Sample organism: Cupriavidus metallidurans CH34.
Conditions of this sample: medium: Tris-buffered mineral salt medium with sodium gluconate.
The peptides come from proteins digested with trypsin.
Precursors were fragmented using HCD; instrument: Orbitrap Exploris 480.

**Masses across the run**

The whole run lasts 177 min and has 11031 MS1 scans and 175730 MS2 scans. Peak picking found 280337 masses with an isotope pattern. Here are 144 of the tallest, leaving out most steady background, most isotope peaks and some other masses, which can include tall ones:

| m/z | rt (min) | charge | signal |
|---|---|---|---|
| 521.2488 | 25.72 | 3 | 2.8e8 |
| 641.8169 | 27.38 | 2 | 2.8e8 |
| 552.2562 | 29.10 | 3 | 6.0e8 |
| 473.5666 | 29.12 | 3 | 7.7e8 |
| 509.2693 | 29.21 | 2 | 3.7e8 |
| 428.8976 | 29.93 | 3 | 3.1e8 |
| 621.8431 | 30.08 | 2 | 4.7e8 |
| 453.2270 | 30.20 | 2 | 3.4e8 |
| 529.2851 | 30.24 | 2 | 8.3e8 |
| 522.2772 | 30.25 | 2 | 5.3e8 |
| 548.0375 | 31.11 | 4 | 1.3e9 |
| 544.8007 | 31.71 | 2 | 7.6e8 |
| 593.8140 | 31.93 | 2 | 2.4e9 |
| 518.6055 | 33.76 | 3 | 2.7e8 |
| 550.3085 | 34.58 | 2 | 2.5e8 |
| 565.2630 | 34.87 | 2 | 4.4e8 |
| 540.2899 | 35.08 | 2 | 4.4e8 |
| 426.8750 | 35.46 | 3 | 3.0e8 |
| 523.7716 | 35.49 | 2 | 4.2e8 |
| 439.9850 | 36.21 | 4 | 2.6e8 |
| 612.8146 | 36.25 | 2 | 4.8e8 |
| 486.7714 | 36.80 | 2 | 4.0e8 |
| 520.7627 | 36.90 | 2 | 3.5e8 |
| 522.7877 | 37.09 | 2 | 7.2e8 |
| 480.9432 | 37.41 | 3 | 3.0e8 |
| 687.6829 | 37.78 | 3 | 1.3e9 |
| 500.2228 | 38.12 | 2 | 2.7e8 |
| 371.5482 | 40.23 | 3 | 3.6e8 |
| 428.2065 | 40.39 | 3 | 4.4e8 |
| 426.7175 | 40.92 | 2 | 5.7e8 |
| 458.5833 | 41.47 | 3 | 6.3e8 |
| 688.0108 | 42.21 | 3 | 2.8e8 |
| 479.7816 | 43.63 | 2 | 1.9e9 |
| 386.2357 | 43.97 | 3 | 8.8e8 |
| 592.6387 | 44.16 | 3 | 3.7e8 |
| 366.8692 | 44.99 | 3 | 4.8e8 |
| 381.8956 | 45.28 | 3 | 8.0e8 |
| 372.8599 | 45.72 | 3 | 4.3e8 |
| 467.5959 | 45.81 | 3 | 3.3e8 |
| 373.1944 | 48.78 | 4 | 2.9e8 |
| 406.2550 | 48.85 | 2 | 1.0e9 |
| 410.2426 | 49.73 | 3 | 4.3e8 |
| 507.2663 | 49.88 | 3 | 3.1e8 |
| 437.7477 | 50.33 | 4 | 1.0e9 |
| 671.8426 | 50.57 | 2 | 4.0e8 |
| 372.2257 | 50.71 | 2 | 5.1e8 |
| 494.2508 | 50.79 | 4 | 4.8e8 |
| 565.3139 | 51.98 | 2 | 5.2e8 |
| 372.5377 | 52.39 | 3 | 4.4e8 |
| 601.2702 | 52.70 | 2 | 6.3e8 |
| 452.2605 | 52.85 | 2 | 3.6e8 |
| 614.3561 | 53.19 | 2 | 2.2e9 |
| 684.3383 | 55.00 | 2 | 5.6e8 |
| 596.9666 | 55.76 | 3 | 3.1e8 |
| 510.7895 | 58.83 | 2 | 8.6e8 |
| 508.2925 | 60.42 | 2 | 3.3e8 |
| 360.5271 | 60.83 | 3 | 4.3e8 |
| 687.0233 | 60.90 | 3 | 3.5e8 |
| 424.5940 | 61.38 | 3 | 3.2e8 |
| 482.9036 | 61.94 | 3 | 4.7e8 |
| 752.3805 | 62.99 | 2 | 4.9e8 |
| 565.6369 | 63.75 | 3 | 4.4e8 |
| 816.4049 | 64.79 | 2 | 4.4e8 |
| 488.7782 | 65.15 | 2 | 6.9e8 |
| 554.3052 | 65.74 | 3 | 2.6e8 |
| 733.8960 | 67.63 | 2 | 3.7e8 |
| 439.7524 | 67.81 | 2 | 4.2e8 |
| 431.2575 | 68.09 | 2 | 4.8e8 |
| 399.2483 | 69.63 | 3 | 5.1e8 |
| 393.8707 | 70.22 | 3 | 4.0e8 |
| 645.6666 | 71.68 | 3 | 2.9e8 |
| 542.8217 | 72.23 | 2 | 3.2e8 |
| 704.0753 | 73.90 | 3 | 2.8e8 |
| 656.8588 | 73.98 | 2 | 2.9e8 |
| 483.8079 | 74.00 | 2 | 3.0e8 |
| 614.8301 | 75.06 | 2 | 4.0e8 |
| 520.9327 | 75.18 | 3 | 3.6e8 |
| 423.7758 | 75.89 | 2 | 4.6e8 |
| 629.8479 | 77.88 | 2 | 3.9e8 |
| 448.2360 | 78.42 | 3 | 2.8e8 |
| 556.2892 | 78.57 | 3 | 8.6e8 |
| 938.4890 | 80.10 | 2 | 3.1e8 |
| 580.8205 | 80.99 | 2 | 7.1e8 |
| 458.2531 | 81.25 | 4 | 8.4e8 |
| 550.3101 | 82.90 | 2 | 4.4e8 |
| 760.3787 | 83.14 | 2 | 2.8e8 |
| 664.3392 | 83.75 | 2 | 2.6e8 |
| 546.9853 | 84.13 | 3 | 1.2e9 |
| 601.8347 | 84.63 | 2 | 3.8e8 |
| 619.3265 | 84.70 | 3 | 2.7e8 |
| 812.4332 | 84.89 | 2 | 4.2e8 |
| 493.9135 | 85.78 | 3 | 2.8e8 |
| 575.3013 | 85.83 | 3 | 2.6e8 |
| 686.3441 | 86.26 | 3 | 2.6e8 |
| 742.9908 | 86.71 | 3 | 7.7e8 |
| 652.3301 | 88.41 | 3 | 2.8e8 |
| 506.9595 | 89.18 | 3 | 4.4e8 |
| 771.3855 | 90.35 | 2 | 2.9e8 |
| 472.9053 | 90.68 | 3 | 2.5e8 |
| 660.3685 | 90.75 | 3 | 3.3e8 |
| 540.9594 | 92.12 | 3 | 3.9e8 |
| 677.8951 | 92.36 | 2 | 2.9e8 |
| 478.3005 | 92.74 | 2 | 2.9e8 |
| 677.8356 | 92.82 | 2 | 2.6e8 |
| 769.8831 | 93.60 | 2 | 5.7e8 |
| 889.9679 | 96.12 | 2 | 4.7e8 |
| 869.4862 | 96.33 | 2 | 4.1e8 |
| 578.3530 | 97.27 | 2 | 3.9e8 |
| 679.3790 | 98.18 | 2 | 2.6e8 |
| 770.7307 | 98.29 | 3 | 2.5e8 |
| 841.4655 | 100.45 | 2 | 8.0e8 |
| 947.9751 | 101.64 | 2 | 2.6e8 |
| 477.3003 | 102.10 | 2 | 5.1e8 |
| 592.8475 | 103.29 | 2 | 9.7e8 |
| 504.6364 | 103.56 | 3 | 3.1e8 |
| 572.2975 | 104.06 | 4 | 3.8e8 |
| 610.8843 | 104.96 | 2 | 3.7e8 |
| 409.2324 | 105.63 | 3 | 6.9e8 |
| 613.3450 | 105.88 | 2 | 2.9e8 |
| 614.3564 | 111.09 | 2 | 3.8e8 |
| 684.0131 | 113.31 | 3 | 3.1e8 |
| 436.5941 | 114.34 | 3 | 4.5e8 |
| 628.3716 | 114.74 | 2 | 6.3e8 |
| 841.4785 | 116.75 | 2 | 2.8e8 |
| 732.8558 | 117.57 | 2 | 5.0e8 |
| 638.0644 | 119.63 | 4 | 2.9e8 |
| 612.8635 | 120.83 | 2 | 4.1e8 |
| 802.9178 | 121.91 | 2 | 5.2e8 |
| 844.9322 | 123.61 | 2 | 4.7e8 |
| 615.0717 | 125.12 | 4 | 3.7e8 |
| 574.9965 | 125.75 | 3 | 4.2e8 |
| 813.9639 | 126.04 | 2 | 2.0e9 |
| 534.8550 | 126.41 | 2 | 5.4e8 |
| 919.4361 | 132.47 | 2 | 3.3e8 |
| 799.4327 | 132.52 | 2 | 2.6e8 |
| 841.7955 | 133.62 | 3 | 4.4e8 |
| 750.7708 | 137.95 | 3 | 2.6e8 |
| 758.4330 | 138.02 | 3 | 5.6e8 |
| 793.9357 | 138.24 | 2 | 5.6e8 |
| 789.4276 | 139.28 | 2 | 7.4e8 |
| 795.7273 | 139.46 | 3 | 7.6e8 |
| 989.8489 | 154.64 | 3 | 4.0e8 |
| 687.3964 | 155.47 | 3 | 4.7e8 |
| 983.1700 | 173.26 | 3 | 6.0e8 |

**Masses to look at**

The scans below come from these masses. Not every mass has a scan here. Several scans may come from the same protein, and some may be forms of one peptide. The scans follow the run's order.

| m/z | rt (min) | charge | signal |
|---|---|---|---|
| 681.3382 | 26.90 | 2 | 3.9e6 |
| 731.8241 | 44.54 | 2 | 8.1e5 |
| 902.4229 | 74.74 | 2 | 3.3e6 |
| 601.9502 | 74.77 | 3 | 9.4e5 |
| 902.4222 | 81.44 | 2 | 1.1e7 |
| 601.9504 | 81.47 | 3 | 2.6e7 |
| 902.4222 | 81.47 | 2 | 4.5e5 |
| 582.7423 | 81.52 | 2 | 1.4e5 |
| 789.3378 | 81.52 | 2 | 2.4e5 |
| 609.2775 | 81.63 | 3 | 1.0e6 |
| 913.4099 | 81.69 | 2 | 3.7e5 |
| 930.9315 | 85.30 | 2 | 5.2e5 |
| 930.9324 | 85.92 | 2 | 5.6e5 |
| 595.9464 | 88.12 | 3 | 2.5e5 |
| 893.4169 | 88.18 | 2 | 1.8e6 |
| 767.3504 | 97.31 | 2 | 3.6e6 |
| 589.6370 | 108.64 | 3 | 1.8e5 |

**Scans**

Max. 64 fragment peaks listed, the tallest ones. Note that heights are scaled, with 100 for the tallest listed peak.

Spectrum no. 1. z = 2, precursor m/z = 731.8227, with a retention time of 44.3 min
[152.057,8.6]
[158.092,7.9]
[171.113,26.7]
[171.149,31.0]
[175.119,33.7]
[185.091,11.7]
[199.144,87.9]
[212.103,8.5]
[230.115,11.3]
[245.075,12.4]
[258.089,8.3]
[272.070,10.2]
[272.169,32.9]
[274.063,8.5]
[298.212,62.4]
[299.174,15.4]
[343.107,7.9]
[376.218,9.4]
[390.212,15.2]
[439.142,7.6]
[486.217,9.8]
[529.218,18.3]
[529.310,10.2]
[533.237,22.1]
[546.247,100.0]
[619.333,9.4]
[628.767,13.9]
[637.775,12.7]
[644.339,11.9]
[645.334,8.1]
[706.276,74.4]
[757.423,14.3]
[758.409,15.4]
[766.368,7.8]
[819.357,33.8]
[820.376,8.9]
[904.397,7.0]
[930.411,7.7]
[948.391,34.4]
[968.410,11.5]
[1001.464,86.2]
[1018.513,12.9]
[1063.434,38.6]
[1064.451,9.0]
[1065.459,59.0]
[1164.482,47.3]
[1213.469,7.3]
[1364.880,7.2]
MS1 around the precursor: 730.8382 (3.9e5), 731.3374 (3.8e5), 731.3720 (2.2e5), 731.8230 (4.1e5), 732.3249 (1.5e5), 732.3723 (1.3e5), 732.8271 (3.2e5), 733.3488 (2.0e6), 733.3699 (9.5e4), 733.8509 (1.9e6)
Candidate: GLQTDELC(cam)PC(cam)NR (99%)
Peak annotations:
[152.057,8.6] ?
[158.092,7.9] y1-NH3
[171.113,26.7] b2
[171.149,31.0] ?
[175.119,33.7] y1
[185.091,11.7] ?
[199.144,87.9] ?
[212.103,8.5] int(QT-H2O)
[230.115,11.3] int(QT)
[245.075,12.4] int(DE)
[258.089,8.3] int(C(cam)P)
[272.070,10.2] ?
[272.169,32.9] ?
[274.063,8.5] ?
[298.212,62.4] ?
[299.174,15.4] b3
[343.107,7.9] ?
[376.218,9.4] ?
[390.212,15.2] ?
[439.142,7.6] ?
[486.217,9.8] ?
[529.218,18.3] y4-NH3
[529.310,10.2] ?
[533.237,22.1] ?
[546.247,100.0] y4
[619.333,9.4] ?
[628.767,13.9] ?
[637.775,12.7] y10-H2O^2
[644.339,11.9] ?
[645.334,8.1] ?
[706.276,74.4] y5
[757.423,14.3] ?
[758.409,15.4] ?
[766.368,7.8] ?
[819.357,33.8] y6
[820.376,8.9] ?
[904.397,7.0] ?
[930.411,7.7] y7-H2O
[948.391,34.4] y7
[968.410,11.5] ?
[1001.464,86.2] ?
[1018.513,12.9] ?
[1063.434,38.6] y8
[1064.451,9.0] ?
[1065.459,59.0] ?
[1164.482,47.3] y9
[1213.469,7.3] ?
[1364.880,7.2] ?

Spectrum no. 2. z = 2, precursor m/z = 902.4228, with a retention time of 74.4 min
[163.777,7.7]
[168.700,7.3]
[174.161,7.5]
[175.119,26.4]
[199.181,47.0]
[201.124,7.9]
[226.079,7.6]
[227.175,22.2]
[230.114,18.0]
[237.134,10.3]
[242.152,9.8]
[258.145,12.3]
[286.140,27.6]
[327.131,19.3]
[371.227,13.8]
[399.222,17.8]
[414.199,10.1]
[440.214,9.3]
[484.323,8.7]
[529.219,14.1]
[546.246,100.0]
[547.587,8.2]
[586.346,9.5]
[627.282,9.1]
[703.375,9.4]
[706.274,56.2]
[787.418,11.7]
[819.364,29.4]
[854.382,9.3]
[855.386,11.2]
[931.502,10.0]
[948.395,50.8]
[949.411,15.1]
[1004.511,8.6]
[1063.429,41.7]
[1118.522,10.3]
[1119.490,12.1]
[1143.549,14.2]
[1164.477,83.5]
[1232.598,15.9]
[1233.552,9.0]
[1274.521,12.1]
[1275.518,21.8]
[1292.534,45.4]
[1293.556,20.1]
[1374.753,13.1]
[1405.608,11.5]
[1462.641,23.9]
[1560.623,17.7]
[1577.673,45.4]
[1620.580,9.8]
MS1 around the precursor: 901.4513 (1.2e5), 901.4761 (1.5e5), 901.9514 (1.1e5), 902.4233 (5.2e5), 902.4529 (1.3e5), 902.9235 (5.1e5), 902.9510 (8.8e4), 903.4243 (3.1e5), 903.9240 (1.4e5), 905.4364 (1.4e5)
Against scan 1, the neutral mass is about 341.20 Da heavier. The peaks in common include scan 1's y1, y4, y5, y6, y7, y8 and y9.
Candidate: ILDGLQTDELC(cam)PC(cam)NR (99%)
Peak annotations:
[163.777,7.7] ?
[168.700,7.3] ?
[174.161,7.5] ?
[175.119,26.4] y1
[199.181,47.0] a2
[201.124,7.9] ?
[226.079,7.6] ?
[227.175,22.2] b2
[230.114,18.0] int(QT)
[237.134,10.3] ?
[242.152,9.8] int(LQ)
[258.145,12.3] ?
[286.140,27.6] int(LDG)
[327.131,19.3] ?
[371.227,13.8] a4
[399.222,17.8] b4
[414.199,10.1] int(DGLQ)
[440.214,9.3] ?
[484.323,8.7] ?
[529.219,14.1] y4-NH3
[546.246,100.0] y4
[547.587,8.2] ?
[586.346,9.5] ?
[627.282,9.1] ?
[703.375,9.4] ?
[706.274,56.2] y5
[787.418,11.7] ?
[819.364,29.4] y6
[854.382,9.3] ?
[855.386,11.2] ?
[931.502,10.0] ?
[948.395,50.8] y7
[949.411,15.1] ?
[1004.511,8.6] ?
[1063.429,41.7] y8
[1118.522,10.3] ?
[1119.490,12.1] ?
[1143.549,14.2] ?
[1164.477,83.5] y9
[1232.598,15.9] ?
[1233.552,9.0] ?
[1274.521,12.1] y10-H2O
[1275.518,21.8] y10-NH3
[1292.534,45.4] y10
[1293.556,20.1] ?
[1374.753,13.1] ?
[1405.608,11.5] y11
[1462.641,23.9] y12
[1560.623,17.7] ?
[1577.673,45.4] y13
[1620.580,9.8] ?

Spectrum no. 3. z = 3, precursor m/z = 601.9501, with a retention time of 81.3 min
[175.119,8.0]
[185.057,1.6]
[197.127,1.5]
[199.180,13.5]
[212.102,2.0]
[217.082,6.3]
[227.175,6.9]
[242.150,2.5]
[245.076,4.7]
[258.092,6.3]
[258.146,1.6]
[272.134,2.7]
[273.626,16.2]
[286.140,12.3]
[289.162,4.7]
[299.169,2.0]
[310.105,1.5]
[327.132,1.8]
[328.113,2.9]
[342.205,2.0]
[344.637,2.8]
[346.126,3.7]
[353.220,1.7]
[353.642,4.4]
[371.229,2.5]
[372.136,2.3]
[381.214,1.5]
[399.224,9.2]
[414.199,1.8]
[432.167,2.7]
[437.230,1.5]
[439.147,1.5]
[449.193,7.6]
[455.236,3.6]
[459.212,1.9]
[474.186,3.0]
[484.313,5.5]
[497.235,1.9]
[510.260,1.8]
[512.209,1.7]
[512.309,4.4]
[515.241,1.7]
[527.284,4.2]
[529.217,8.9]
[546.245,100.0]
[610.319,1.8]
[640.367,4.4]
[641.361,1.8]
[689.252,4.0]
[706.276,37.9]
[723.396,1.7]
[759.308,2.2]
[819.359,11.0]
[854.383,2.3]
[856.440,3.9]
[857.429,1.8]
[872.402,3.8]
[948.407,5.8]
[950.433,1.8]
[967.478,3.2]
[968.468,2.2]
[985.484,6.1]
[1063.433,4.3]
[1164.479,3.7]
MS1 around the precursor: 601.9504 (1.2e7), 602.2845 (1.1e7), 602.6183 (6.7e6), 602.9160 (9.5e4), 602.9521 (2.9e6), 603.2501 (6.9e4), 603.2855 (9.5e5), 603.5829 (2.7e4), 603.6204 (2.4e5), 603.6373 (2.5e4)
The same neutral mass as scan 2, at another charge, but 7 min later. The peaks in common include that scan's b4, y1, y4, y5, y6, y7, y8 and y9.
Candidate: ILDGLQTDELC(cam)PC(cam)NR (99%)
Peak annotations:
[175.119,8.0] y1
[185.057,1.6] ?
[197.127,1.5] ?
[199.180,13.5] a2
[212.102,2.0] ?
[217.082,6.3] int(TD)
[227.175,6.9] b2
[242.150,2.5] int(LQ)
[245.076,4.7] int(DE)
[258.092,6.3] int(C(cam)P)
[258.146,1.6] ?
[272.134,2.7] y2-NH3
[273.626,16.2] y4^2
[286.140,12.3] int(LDG)
[289.162,4.7] y2
[299.169,2.0] int(GLQ)
[310.105,1.5] ?
[327.132,1.8] ?
[328.113,2.9] int(TDE-H2O)
[342.205,2.0] b3
[344.637,2.8] ?
[346.126,3.7] int(TDE)
[353.220,1.7] ?
[353.642,4.4] y5^2
[371.229,2.5] a4
[372.136,2.3] int(PC(cam)N)
[381.214,1.5] b4-H2O
[399.224,9.2] b4
[414.199,1.8] int(DGLQ)
[432.167,2.7] y3-NH3
[437.230,1.5] ?
[439.147,1.5] ?
[449.193,7.6] y3
[455.236,3.6] ?
[459.212,1.9] int(TDEL)
[474.186,3.0] int(QTDE)
[484.313,5.5] a5
[497.235,1.9] ?
[510.260,1.8] ?
[512.209,1.7] ?
[512.309,4.4] b5
[515.241,1.7] ?
[527.284,4.2] ?
[529.217,8.9] y4-NH3
[546.245,100.0] y4
[610.319,1.8] ?
[640.367,4.4] b6
[641.361,1.8] ?
[689.252,4.0] y5-NH3
[706.276,37.9] y5
[723.396,1.7] ?
[759.308,2.2] ?
[819.359,11.0] y6
[854.383,2.3] ?
[856.440,3.9] b8
[857.429,1.8] ?
[872.402,3.8] ?
[948.407,5.8] y7
[950.433,1.8] ?
[967.478,3.2] b9-H2O
[968.468,2.2] ?
[985.484,6.1] b9
[1063.433,4.3] y8
[1164.479,3.7] y9

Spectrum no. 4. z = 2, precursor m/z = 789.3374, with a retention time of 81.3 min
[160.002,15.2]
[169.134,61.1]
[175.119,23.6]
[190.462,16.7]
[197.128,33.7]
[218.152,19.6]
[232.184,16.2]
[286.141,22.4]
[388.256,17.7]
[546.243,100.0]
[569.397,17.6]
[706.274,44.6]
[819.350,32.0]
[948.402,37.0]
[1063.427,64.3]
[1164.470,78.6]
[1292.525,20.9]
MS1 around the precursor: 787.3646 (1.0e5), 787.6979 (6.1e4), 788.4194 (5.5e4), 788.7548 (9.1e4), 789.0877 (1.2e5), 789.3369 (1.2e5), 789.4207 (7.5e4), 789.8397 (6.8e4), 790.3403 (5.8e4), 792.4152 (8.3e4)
Relative to scan 1, the neutral mass is about 115.03 Da heavier. The peaks in common include that scan's y1, y4, y5, y6, y7, y8 and y9. Shifted by that mass: that scan's b2 to 286.141 (b3 here).
Candidate: DGLQTDELC(cam)PC(cam)NR (99%)
Peak annotations:
[160.002,15.2] ?
[169.134,61.1] ?
[175.119,23.6] y1
[190.462,16.7] ?
[197.128,33.7] ?
[218.152,19.6] ?
[232.184,16.2] ?
[286.141,22.4] b3
[388.256,17.7] ?
[546.243,100.0] y4
[569.397,17.6] ?
[706.274,44.6] y5
[819.350,32.0] y6
[948.402,37.0] y7
[1063.427,64.3] y8
[1164.470,78.6] y9
[1292.525,20.9] y10

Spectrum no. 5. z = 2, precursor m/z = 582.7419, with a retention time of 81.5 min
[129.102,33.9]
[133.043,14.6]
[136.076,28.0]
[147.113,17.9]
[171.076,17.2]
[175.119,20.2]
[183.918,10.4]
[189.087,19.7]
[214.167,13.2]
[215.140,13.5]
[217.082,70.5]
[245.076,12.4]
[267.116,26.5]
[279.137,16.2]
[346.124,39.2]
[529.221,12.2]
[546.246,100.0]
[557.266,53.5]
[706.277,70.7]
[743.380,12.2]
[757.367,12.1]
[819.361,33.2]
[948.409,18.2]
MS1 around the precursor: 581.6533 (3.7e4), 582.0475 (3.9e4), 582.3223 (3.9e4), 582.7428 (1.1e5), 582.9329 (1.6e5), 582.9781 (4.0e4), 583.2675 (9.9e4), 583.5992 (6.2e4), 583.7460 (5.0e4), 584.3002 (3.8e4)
Compared with scan 1, the neutral mass is about 298.16 Da lighter. The peaks in common include that scan's y1, y4, y5, y6 and y7.
Candidate: TDELC(cam)PC(cam)NR (99%)
Peak annotations:
[129.102,33.9] ?
[133.043,14.6] C(cam) immonium
[136.076,28.0] ?
[147.113,17.9] ?
[171.076,17.2] ?
[175.119,20.2] y1
[183.918,10.4] ?
[189.087,19.7] a2
[214.167,13.2] ?
[215.140,13.5] ?
[217.082,70.5] b2
[245.076,12.4] int(DE)
[267.116,26.5] ?
[279.137,16.2] ?
[346.124,39.2] b3
[529.221,12.2] y4-NH3
[546.246,100.0] y4
[557.266,53.5] ?
[706.277,70.7] y5
[743.380,12.2] ?
[757.367,12.1] ?
[819.361,33.2] y6
[948.409,18.2] y7

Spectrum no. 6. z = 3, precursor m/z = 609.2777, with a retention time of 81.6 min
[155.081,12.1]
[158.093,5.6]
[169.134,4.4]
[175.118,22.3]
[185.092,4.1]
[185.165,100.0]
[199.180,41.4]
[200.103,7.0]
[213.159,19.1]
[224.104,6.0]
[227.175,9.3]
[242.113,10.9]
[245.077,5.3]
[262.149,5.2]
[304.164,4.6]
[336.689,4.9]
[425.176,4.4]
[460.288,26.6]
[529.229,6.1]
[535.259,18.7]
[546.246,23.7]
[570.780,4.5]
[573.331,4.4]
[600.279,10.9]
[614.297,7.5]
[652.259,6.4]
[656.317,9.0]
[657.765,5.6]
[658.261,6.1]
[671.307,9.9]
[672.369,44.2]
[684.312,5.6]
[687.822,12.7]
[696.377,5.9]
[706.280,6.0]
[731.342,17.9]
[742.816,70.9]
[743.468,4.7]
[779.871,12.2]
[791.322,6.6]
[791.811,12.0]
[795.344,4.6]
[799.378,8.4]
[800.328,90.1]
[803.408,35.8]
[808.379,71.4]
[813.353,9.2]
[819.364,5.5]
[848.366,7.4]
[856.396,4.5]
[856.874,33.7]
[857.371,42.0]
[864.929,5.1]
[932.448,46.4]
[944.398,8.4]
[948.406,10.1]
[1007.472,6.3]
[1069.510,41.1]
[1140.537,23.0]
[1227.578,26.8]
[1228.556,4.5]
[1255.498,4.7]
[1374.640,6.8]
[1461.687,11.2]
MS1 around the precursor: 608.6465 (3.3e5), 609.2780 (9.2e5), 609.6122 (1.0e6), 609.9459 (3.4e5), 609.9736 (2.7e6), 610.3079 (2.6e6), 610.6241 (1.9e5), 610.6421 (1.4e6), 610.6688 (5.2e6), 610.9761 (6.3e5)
Against scan 2, this peptide measures about 21.98 Da heavier. Recurring here: scan 2's b2, y1, y4, y5, y6 and y7.
Candidate: ILDGLQTDELC(cam)PC(cam)NR + a sodium ion in place of a proton (+21.982 Da) (site open) (90%)
Peak annotations:
[155.081,12.1] ?
[158.093,5.6] y1-NH3
[169.134,4.4] ?
[175.118,22.3] y1
[185.092,4.1] ?
[185.165,100.0] ?
[199.180,41.4] a2
[200.103,7.0] ?
[213.159,19.1] ?
[224.104,6.0] ?
[227.175,9.3] b2
[242.113,10.9] ?
[245.077,5.3] ?
[262.149,5.2] ?
[304.164,4.6] ?
[336.689,4.9] ?
[425.176,4.4] ?
[460.288,26.6] ?
[529.229,6.1] ?
[535.259,18.7] ?
[546.246,23.7] y4
[570.780,4.5] ?
[573.331,4.4] ?
[600.279,10.9] ?
[614.297,7.5] ?
[652.259,6.4] ?
[656.317,9.0] ?
[657.765,5.6] y10^2
[658.261,6.1] y10^2 M+1
[671.307,9.9] ?
[672.369,44.2] ?
[684.312,5.6] ?
[687.822,12.7] ?
[696.377,5.9] ?
[706.280,6.0] y5
[731.342,17.9] ?
[742.816,70.9] y12^2
[743.468,4.7] ?
[779.871,12.2] ?
[791.322,6.6] y13-H2O^2
[791.811,12.0] y13-NH3^2
[795.344,4.6] ?
[799.378,8.4] ?
[800.328,90.1] y13^2
[803.408,35.8] ?
[808.379,71.4] ?
[813.353,9.2] ?
[819.364,5.5] y6
[848.366,7.4] y14-NH3^2
[856.396,4.5] ?
[856.874,33.7] y14^2
[857.371,42.0] y14^2 M+1
[864.929,5.1] ?
[932.448,46.4] ?
[944.398,8.4] ?
[948.406,10.1] y7
[1007.472,6.3] b9
[1069.510,41.1] ?
[1140.537,23.0] ?
[1227.578,26.8] ?
[1228.556,4.5] ?
[1255.498,4.7] ?
[1374.640,6.8] ?
[1461.687,11.2] ?

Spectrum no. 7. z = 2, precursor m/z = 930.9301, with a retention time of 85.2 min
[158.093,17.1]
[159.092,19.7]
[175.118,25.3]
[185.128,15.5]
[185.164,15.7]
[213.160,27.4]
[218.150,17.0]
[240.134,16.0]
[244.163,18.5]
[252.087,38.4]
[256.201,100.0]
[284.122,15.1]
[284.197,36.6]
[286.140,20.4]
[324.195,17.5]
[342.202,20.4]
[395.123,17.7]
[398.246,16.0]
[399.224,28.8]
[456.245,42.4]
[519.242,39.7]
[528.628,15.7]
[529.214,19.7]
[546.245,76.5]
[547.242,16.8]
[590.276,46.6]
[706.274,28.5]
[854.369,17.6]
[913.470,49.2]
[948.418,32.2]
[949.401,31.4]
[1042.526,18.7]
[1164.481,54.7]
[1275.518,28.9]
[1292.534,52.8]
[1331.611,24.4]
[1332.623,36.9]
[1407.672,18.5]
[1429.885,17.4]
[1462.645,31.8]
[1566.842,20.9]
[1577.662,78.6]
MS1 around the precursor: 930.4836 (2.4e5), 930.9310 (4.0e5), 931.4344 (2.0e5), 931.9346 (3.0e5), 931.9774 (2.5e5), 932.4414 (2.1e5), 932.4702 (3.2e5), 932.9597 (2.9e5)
Relative to scan 2, this peptide measures about 57.01 Da heavier. The peaks in common include scan 2's y1, y4, y5, y9, y10, y12 and y13. Moved by the same mass: that scan's b2 to 284.197, b4 to 456.245.
Candidate: (cam)-ILDGLQTDELC(cam)PC(cam)NR (65%)
Peak annotations:
[158.093,17.1] y1-NH3
[159.092,19.7] ?
[175.118,25.3] y1
[185.128,15.5] ?
[185.164,15.7] ?
[213.160,27.4] ?
[218.150,17.0] ?
[240.134,16.0] ?
[244.163,18.5] ?
[252.087,38.4] ?
[256.201,100.0] a2
[284.122,15.1] ?
[284.197,36.6] b2
[286.140,20.4] int(LDG)
[324.195,17.5] ?
[342.202,20.4] ?
[395.123,17.7] ?
[398.246,16.0] ?
[399.224,28.8] b3
[456.245,42.4] b4
[519.242,39.7] ?
[528.628,15.7] ?
[529.214,19.7] y4-NH3
[546.245,76.5] y4
[547.242,16.8] ?
[590.276,46.6] ?
[706.274,28.5] y5
[854.369,17.6] ?
[913.470,49.2] b8
[948.418,32.2] ?
[949.401,31.4] ?
[1042.526,18.7] ?
[1164.481,54.7] y9
[1275.518,28.9] y10-NH3
[1292.534,52.8] y10
[1331.611,24.4] ?
[1332.623,36.9] ?
[1407.672,18.5] ?
[1429.885,17.4] ?
[1462.645,31.8] y12
[1566.842,20.9] ?
[1577.662,78.6] y13

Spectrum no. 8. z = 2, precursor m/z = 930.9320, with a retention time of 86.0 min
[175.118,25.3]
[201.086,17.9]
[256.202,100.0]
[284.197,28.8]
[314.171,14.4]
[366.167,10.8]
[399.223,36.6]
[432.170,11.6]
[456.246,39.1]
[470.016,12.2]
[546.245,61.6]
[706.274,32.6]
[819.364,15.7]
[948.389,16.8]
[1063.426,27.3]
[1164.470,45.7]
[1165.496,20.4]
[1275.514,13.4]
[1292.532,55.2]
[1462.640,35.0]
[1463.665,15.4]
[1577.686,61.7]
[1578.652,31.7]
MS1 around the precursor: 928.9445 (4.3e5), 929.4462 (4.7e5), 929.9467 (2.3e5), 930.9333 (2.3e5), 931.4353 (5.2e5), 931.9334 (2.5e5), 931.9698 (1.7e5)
Relative to scan 2, the neutral mass is about 57.02 Da heavier. Shared peaks include that scan's y5, y6, y7, y8, y9, y10, y12 and y13. Moved by the same mass: that scan's b2 to 284.197, b4 to 456.246.
Candidate: (cam)-ILDGLQTDELC(cam)PC(cam)NR (70%)
Peak annotations:
[175.118,25.3] y1
[201.086,17.9] ?
[256.202,100.0] a2
[284.197,28.8] b2
[314.171,14.4] ?
[366.167,10.8] ?
[399.223,36.6] b3
[432.170,11.6] y3-NH3
[456.246,39.1] b4
[470.016,12.2] ?
[546.245,61.6] y4
[706.274,32.6] y5
[819.364,15.7] y6
[948.389,16.8] y7
[1063.426,27.3] y8
[1164.470,45.7] y9
[1165.496,20.4] ?
[1275.514,13.4] y10-NH3
[1292.532,55.2] y10
[1462.640,35.0] y12
[1463.665,15.4] ?
[1577.686,61.7] y13
[1578.652,31.7] ?

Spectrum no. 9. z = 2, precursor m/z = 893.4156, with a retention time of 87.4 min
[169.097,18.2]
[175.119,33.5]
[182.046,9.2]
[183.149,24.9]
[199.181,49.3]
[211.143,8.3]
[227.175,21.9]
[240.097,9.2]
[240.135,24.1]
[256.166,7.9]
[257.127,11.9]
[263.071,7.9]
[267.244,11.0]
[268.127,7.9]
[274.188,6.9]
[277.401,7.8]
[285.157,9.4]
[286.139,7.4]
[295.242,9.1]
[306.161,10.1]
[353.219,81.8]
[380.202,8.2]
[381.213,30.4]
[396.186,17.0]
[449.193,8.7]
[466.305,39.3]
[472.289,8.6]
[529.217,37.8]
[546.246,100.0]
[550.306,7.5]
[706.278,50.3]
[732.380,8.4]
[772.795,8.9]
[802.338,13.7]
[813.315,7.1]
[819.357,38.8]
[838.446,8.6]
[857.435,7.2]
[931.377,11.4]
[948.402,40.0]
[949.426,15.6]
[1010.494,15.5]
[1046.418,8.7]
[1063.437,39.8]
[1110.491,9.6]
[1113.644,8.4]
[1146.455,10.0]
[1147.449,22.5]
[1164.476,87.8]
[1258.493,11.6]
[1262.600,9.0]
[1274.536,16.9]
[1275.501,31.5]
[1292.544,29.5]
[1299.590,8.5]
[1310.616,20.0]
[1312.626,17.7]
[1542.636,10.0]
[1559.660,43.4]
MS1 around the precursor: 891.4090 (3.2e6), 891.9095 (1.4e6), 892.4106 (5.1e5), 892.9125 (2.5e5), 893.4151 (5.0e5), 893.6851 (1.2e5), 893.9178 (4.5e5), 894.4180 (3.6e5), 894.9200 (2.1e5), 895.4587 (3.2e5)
Against scan 3, the neutral mass is about 18.01 Da lighter. Recurring here: scan 3's y1, y3, y4, y5, y6, y7, y8 and y9. Shifted by that mass: scan 3's b4 to 381.213.
Candidate: ILD(-h2o)GLQTDELC(cam)PC(cam)NR (85%)
Peak annotations:
[169.097,18.2] ?
[175.119,33.5] y1
[182.046,9.2] ?
[183.149,24.9] ?
[199.181,49.3] a2
[211.143,8.3] ?
[227.175,21.9] b2
[240.097,9.2] ?
[240.135,24.1] ?
[256.166,7.9] ?
[257.127,11.9] ?
[263.071,7.9] ?
[267.244,11.0] ?
[268.127,7.9] int(LD(-h2o)G)
[274.188,6.9] ?
[277.401,7.8] ?
[285.157,9.4] ?
[286.139,7.4] ?
[295.242,9.1] ?
[306.161,10.1] ?
[353.219,81.8] a4
[380.202,8.2] ?
[381.213,30.4] b4
[396.186,17.0] int(D(-h2o)GLQ)
[449.193,8.7] y3
[466.305,39.3] ?
[472.289,8.6] ?
[529.217,37.8] y4-NH3
[546.246,100.0] y4
[550.306,7.5] ?
[706.278,50.3] y5
[732.380,8.4] ?
[772.795,8.9] ?
[802.338,13.7] y6-NH3
[813.315,7.1] ?
[819.357,38.8] y6
[838.446,8.6] ?
[857.435,7.2] ?
[931.377,11.4] y7-NH3
[948.402,40.0] y7
[949.426,15.6] ?
[1010.494,15.5] ?
[1046.418,8.7] ?
[1063.437,39.8] y8
[1110.491,9.6] ?
[1113.644,8.4] ?
[1146.455,10.0] y9-H2O
[1147.449,22.5] y9-NH3
[1164.476,87.8] y9
[1258.493,11.6] ?
[1262.600,9.0] ?
[1274.536,16.9] y10-H2O
[1275.501,31.5] y10-NH3
[1292.544,29.5] y10
[1299.590,8.5] ?
[1310.616,20.0] ?
[1312.626,17.7] ?
[1542.636,10.0] y13-NH3
[1559.660,43.4] y13

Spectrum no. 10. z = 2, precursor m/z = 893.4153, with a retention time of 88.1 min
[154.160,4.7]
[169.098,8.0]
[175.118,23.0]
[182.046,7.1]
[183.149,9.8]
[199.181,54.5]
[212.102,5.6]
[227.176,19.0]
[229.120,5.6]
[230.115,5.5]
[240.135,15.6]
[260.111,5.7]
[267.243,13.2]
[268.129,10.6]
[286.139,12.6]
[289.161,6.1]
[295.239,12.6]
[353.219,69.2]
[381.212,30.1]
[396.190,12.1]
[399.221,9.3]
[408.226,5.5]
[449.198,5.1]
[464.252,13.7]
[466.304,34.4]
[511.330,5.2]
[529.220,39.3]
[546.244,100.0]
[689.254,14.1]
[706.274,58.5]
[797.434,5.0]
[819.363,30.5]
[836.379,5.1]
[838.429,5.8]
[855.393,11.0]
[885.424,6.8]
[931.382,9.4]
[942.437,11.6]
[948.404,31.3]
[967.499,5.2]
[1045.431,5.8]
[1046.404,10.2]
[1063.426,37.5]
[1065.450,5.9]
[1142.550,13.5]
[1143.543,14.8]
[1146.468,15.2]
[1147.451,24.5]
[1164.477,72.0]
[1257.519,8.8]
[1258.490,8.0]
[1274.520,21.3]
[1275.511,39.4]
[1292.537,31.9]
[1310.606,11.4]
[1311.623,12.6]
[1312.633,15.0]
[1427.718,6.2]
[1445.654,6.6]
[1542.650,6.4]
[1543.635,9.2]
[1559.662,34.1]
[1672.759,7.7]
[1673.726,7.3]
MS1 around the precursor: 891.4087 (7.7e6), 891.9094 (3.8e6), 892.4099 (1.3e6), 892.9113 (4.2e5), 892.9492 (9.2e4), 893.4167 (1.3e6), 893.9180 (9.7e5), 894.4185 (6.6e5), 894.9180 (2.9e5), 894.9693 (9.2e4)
The same precursor as scan 9. Recurring here: that scan's y4, y5, y6, y7, y8, y9, y10 and y13.
Candidate: ILD(-h2o)GLQTDELC(cam)PC(cam)NR (85%)
Peak annotations:
[154.160,4.7] ?
[169.098,8.0] ?
[175.118,23.0] y1
[182.046,7.1] ?
[183.149,9.8] ?
[199.181,54.5] a2
[212.102,5.6] int(QT-H2O)
[227.176,19.0] b2
[229.120,5.6] ?
[230.115,5.5] int(QT)
[240.135,15.6] ?
[260.111,5.7] ?
[267.243,13.2] ?
[268.129,10.6] int(LD(-h2o)G)
[286.139,12.6] ?
[289.161,6.1] y2
[295.239,12.6] ?
[353.219,69.2] a4
[381.212,30.1] b4
[396.190,12.1] int(D(-h2o)GLQ)
[399.221,9.3] ?
[408.226,5.5] ?
[449.198,5.1] y3
[464.252,13.7] ?
[466.304,34.4] ?
[511.330,5.2] ?
[529.220,39.3] y4-NH3
[546.244,100.0] y4
[689.254,14.1] y5-NH3
[706.274,58.5] y5
[797.434,5.0] ?
[819.363,30.5] y6
[836.379,5.1] ?
[838.429,5.8] b8
[855.393,11.0] ?
[885.424,6.8] ?
[931.382,9.4] y7-NH3
[942.437,11.6] ?
[948.404,31.3] y7
[967.499,5.2] ?
[1045.431,5.8] y8-H2O
[1046.404,10.2] y8-NH3
[1063.426,37.5] y8
[1065.450,5.9] ?
[1142.550,13.5] ?
[1143.543,14.8] ?
[1146.468,15.2] y9-H2O
[1147.451,24.5] y9-NH3
[1164.477,72.0] y9
[1257.519,8.8] ?
[1258.490,8.0] ?
[1274.520,21.3] y10-H2O
[1275.511,39.4] y10-NH3
[1292.537,31.9] y10
[1310.606,11.4] ?
[1311.623,12.6] ?
[1312.633,15.0] ?
[1427.718,6.2] ?
[1445.654,6.6] ?
[1542.650,6.4] y13-NH3
[1543.635,9.2] ?
[1559.662,34.1] y13
[1672.759,7.7] y14
[1673.726,7.3] ?

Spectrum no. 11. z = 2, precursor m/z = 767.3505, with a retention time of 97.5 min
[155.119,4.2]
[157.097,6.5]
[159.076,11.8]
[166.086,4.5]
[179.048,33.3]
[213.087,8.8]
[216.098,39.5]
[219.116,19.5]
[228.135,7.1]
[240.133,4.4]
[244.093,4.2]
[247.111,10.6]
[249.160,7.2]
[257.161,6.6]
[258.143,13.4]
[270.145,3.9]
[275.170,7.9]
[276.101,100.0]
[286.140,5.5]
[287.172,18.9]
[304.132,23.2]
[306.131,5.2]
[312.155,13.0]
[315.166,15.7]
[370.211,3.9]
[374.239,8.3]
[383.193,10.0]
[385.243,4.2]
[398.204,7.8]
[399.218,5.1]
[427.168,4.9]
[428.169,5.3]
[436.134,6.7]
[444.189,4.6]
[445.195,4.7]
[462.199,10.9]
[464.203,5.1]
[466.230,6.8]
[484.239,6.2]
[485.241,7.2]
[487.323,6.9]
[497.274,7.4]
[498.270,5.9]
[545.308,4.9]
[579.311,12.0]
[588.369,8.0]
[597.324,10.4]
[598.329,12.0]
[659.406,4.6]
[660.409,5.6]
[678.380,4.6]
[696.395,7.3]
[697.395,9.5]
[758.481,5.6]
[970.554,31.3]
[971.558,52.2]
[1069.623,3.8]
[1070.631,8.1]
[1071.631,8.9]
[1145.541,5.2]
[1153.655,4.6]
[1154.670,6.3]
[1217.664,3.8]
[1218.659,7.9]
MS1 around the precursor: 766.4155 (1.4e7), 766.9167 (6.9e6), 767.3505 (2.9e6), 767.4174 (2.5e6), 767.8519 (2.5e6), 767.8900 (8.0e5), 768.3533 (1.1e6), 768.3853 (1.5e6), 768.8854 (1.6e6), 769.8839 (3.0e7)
Against scan 3, the neutral mass is about 270.14 Da lighter. Recurring here: that scan's b4. Moved by the same mass: that scan's y3 to 179.048 (y1 here), y4 to 276.101 (y2 here), y5 to 436.134 (y3 here).
Candidate: ILDGLQTDELC(cam)PC(cam) (70%)
Peak annotations:
[155.119,4.2] ?
[157.097,6.5] ?
[159.076,11.8] ?
[166.086,4.5] ?
[179.048,33.3] y1
[213.087,8.8] ?
[216.098,39.5] ?
[219.116,19.5] ?
[228.135,7.1] ?
[240.133,4.4] ?
[244.093,4.2] ?
[247.111,10.6] ?
[249.160,7.2] ?
[257.161,6.6] ?
[258.143,13.4] ?
[270.145,3.9] ?
[275.170,7.9] ?
[276.101,100.0] y2
[286.140,5.5] int(LDG)
[287.172,18.9] ?
[304.132,23.2] ?
[306.131,5.2] ?
[312.155,13.0] ?
[315.166,15.7] ?
[370.211,3.9] ?
[374.239,8.3] ?
[383.193,10.0] ?
[385.243,4.2] ?
[398.204,7.8] ?
[399.218,5.1] b4
[427.168,4.9] ?
[428.169,5.3] ?
[436.134,6.7] y3
[444.189,4.6] ?
[445.195,4.7] ?
[462.199,10.9] ?
[464.203,5.1] ?
[466.230,6.8] ?
[484.239,6.2] ?
[485.241,7.2] ?
[487.323,6.9] ?
[497.274,7.4] ?
[498.270,5.9] ?
[545.308,4.9] ?
[579.311,12.0] ?
[588.369,8.0] ?
[597.324,10.4] ?
[598.329,12.0] ?
[659.406,4.6] ?
[660.409,5.6] ?
[678.380,4.6] ?
[696.395,7.3] ?
[697.395,9.5] ?
[758.481,5.6] ?
[970.554,31.3] ?
[971.558,52.2] ?
[1069.623,3.8] ?
[1070.631,8.1] ?
[1071.631,8.9] ?
[1145.541,5.2] ?
[1153.655,4.6] ?
[1154.670,6.3] ?
[1217.664,3.8] ?
[1218.659,7.9] ?

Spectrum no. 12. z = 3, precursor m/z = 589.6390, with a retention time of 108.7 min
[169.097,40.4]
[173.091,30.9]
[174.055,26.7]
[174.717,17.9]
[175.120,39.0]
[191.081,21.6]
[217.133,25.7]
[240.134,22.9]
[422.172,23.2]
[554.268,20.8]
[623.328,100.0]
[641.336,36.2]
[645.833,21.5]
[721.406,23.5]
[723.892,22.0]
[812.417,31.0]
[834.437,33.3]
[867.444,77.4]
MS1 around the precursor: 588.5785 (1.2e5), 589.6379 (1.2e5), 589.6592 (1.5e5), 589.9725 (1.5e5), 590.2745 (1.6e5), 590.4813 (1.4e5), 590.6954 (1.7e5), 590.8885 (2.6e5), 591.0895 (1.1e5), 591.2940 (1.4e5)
Candidate: no reliable match

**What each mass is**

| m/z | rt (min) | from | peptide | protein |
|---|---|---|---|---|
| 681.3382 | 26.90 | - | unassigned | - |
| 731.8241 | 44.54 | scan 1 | GLQTDELC(cam)PC(cam)NR | ahpC |
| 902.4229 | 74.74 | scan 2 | ILDGLQTDELC(cam)PC(cam)NR | ahpC |
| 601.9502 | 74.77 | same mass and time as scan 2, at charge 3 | ILDGLQTDELC(cam)PC(cam)NR | ahpC |
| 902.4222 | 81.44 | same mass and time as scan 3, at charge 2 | ILDGLQTDELC(cam)PC(cam)NR | ahpC |
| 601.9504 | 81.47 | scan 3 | ILDGLQTDELC(cam)PC(cam)NR | ahpC |
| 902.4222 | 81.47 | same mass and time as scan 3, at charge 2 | ILDGLQTDELC(cam)PC(cam)NR | ahpC |
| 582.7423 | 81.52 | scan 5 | TDELC(cam)PC(cam)NR | ahpC |
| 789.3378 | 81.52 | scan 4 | DGLQTDELC(cam)PC(cam)NR | ahpC |
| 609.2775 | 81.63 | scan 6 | ILDGLQTDELC(cam)PC(cam)NR, carrying a sodium ion in place of a proton (+21.982 Da) at an undetermined site | ahpC |
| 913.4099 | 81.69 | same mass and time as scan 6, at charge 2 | ILDGLQTDELC(cam)PC(cam)NR plus a sodium ion in place of a proton (+21.982 Da), site not determined | ahpC |
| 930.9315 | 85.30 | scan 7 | (cam)-ILDGLQTDELC(cam)PC(cam)NR (uncertain) | ahpC, if the peptide is right |
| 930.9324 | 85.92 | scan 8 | (cam)-ILDGLQTDELC(cam)PC(cam)NR (uncertain) | ahpC, if the peptide is right |
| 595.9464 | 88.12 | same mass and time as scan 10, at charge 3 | ILD(-h2o)GLQTDELC(cam)PC(cam)NR | ahpC |
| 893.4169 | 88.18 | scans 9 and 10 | ILD(-h2o)GLQTDELC(cam)PC(cam)NR | ahpC |
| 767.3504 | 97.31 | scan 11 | ILDGLQTDELC(cam)PC(cam) (uncertain) | ahpC, if the peptide is right |
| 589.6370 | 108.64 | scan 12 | unassigned | - |

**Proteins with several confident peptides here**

- Scans 1, 2, 3, 4, 5, 6, 9 and 10: 4 peptides of Alkyl hydroperoxide reductase C (ahpC, Q1LLZ7). These scans cover residues 161-175 of its 182 residues. Scans 7, 8 and 11 may belong here too.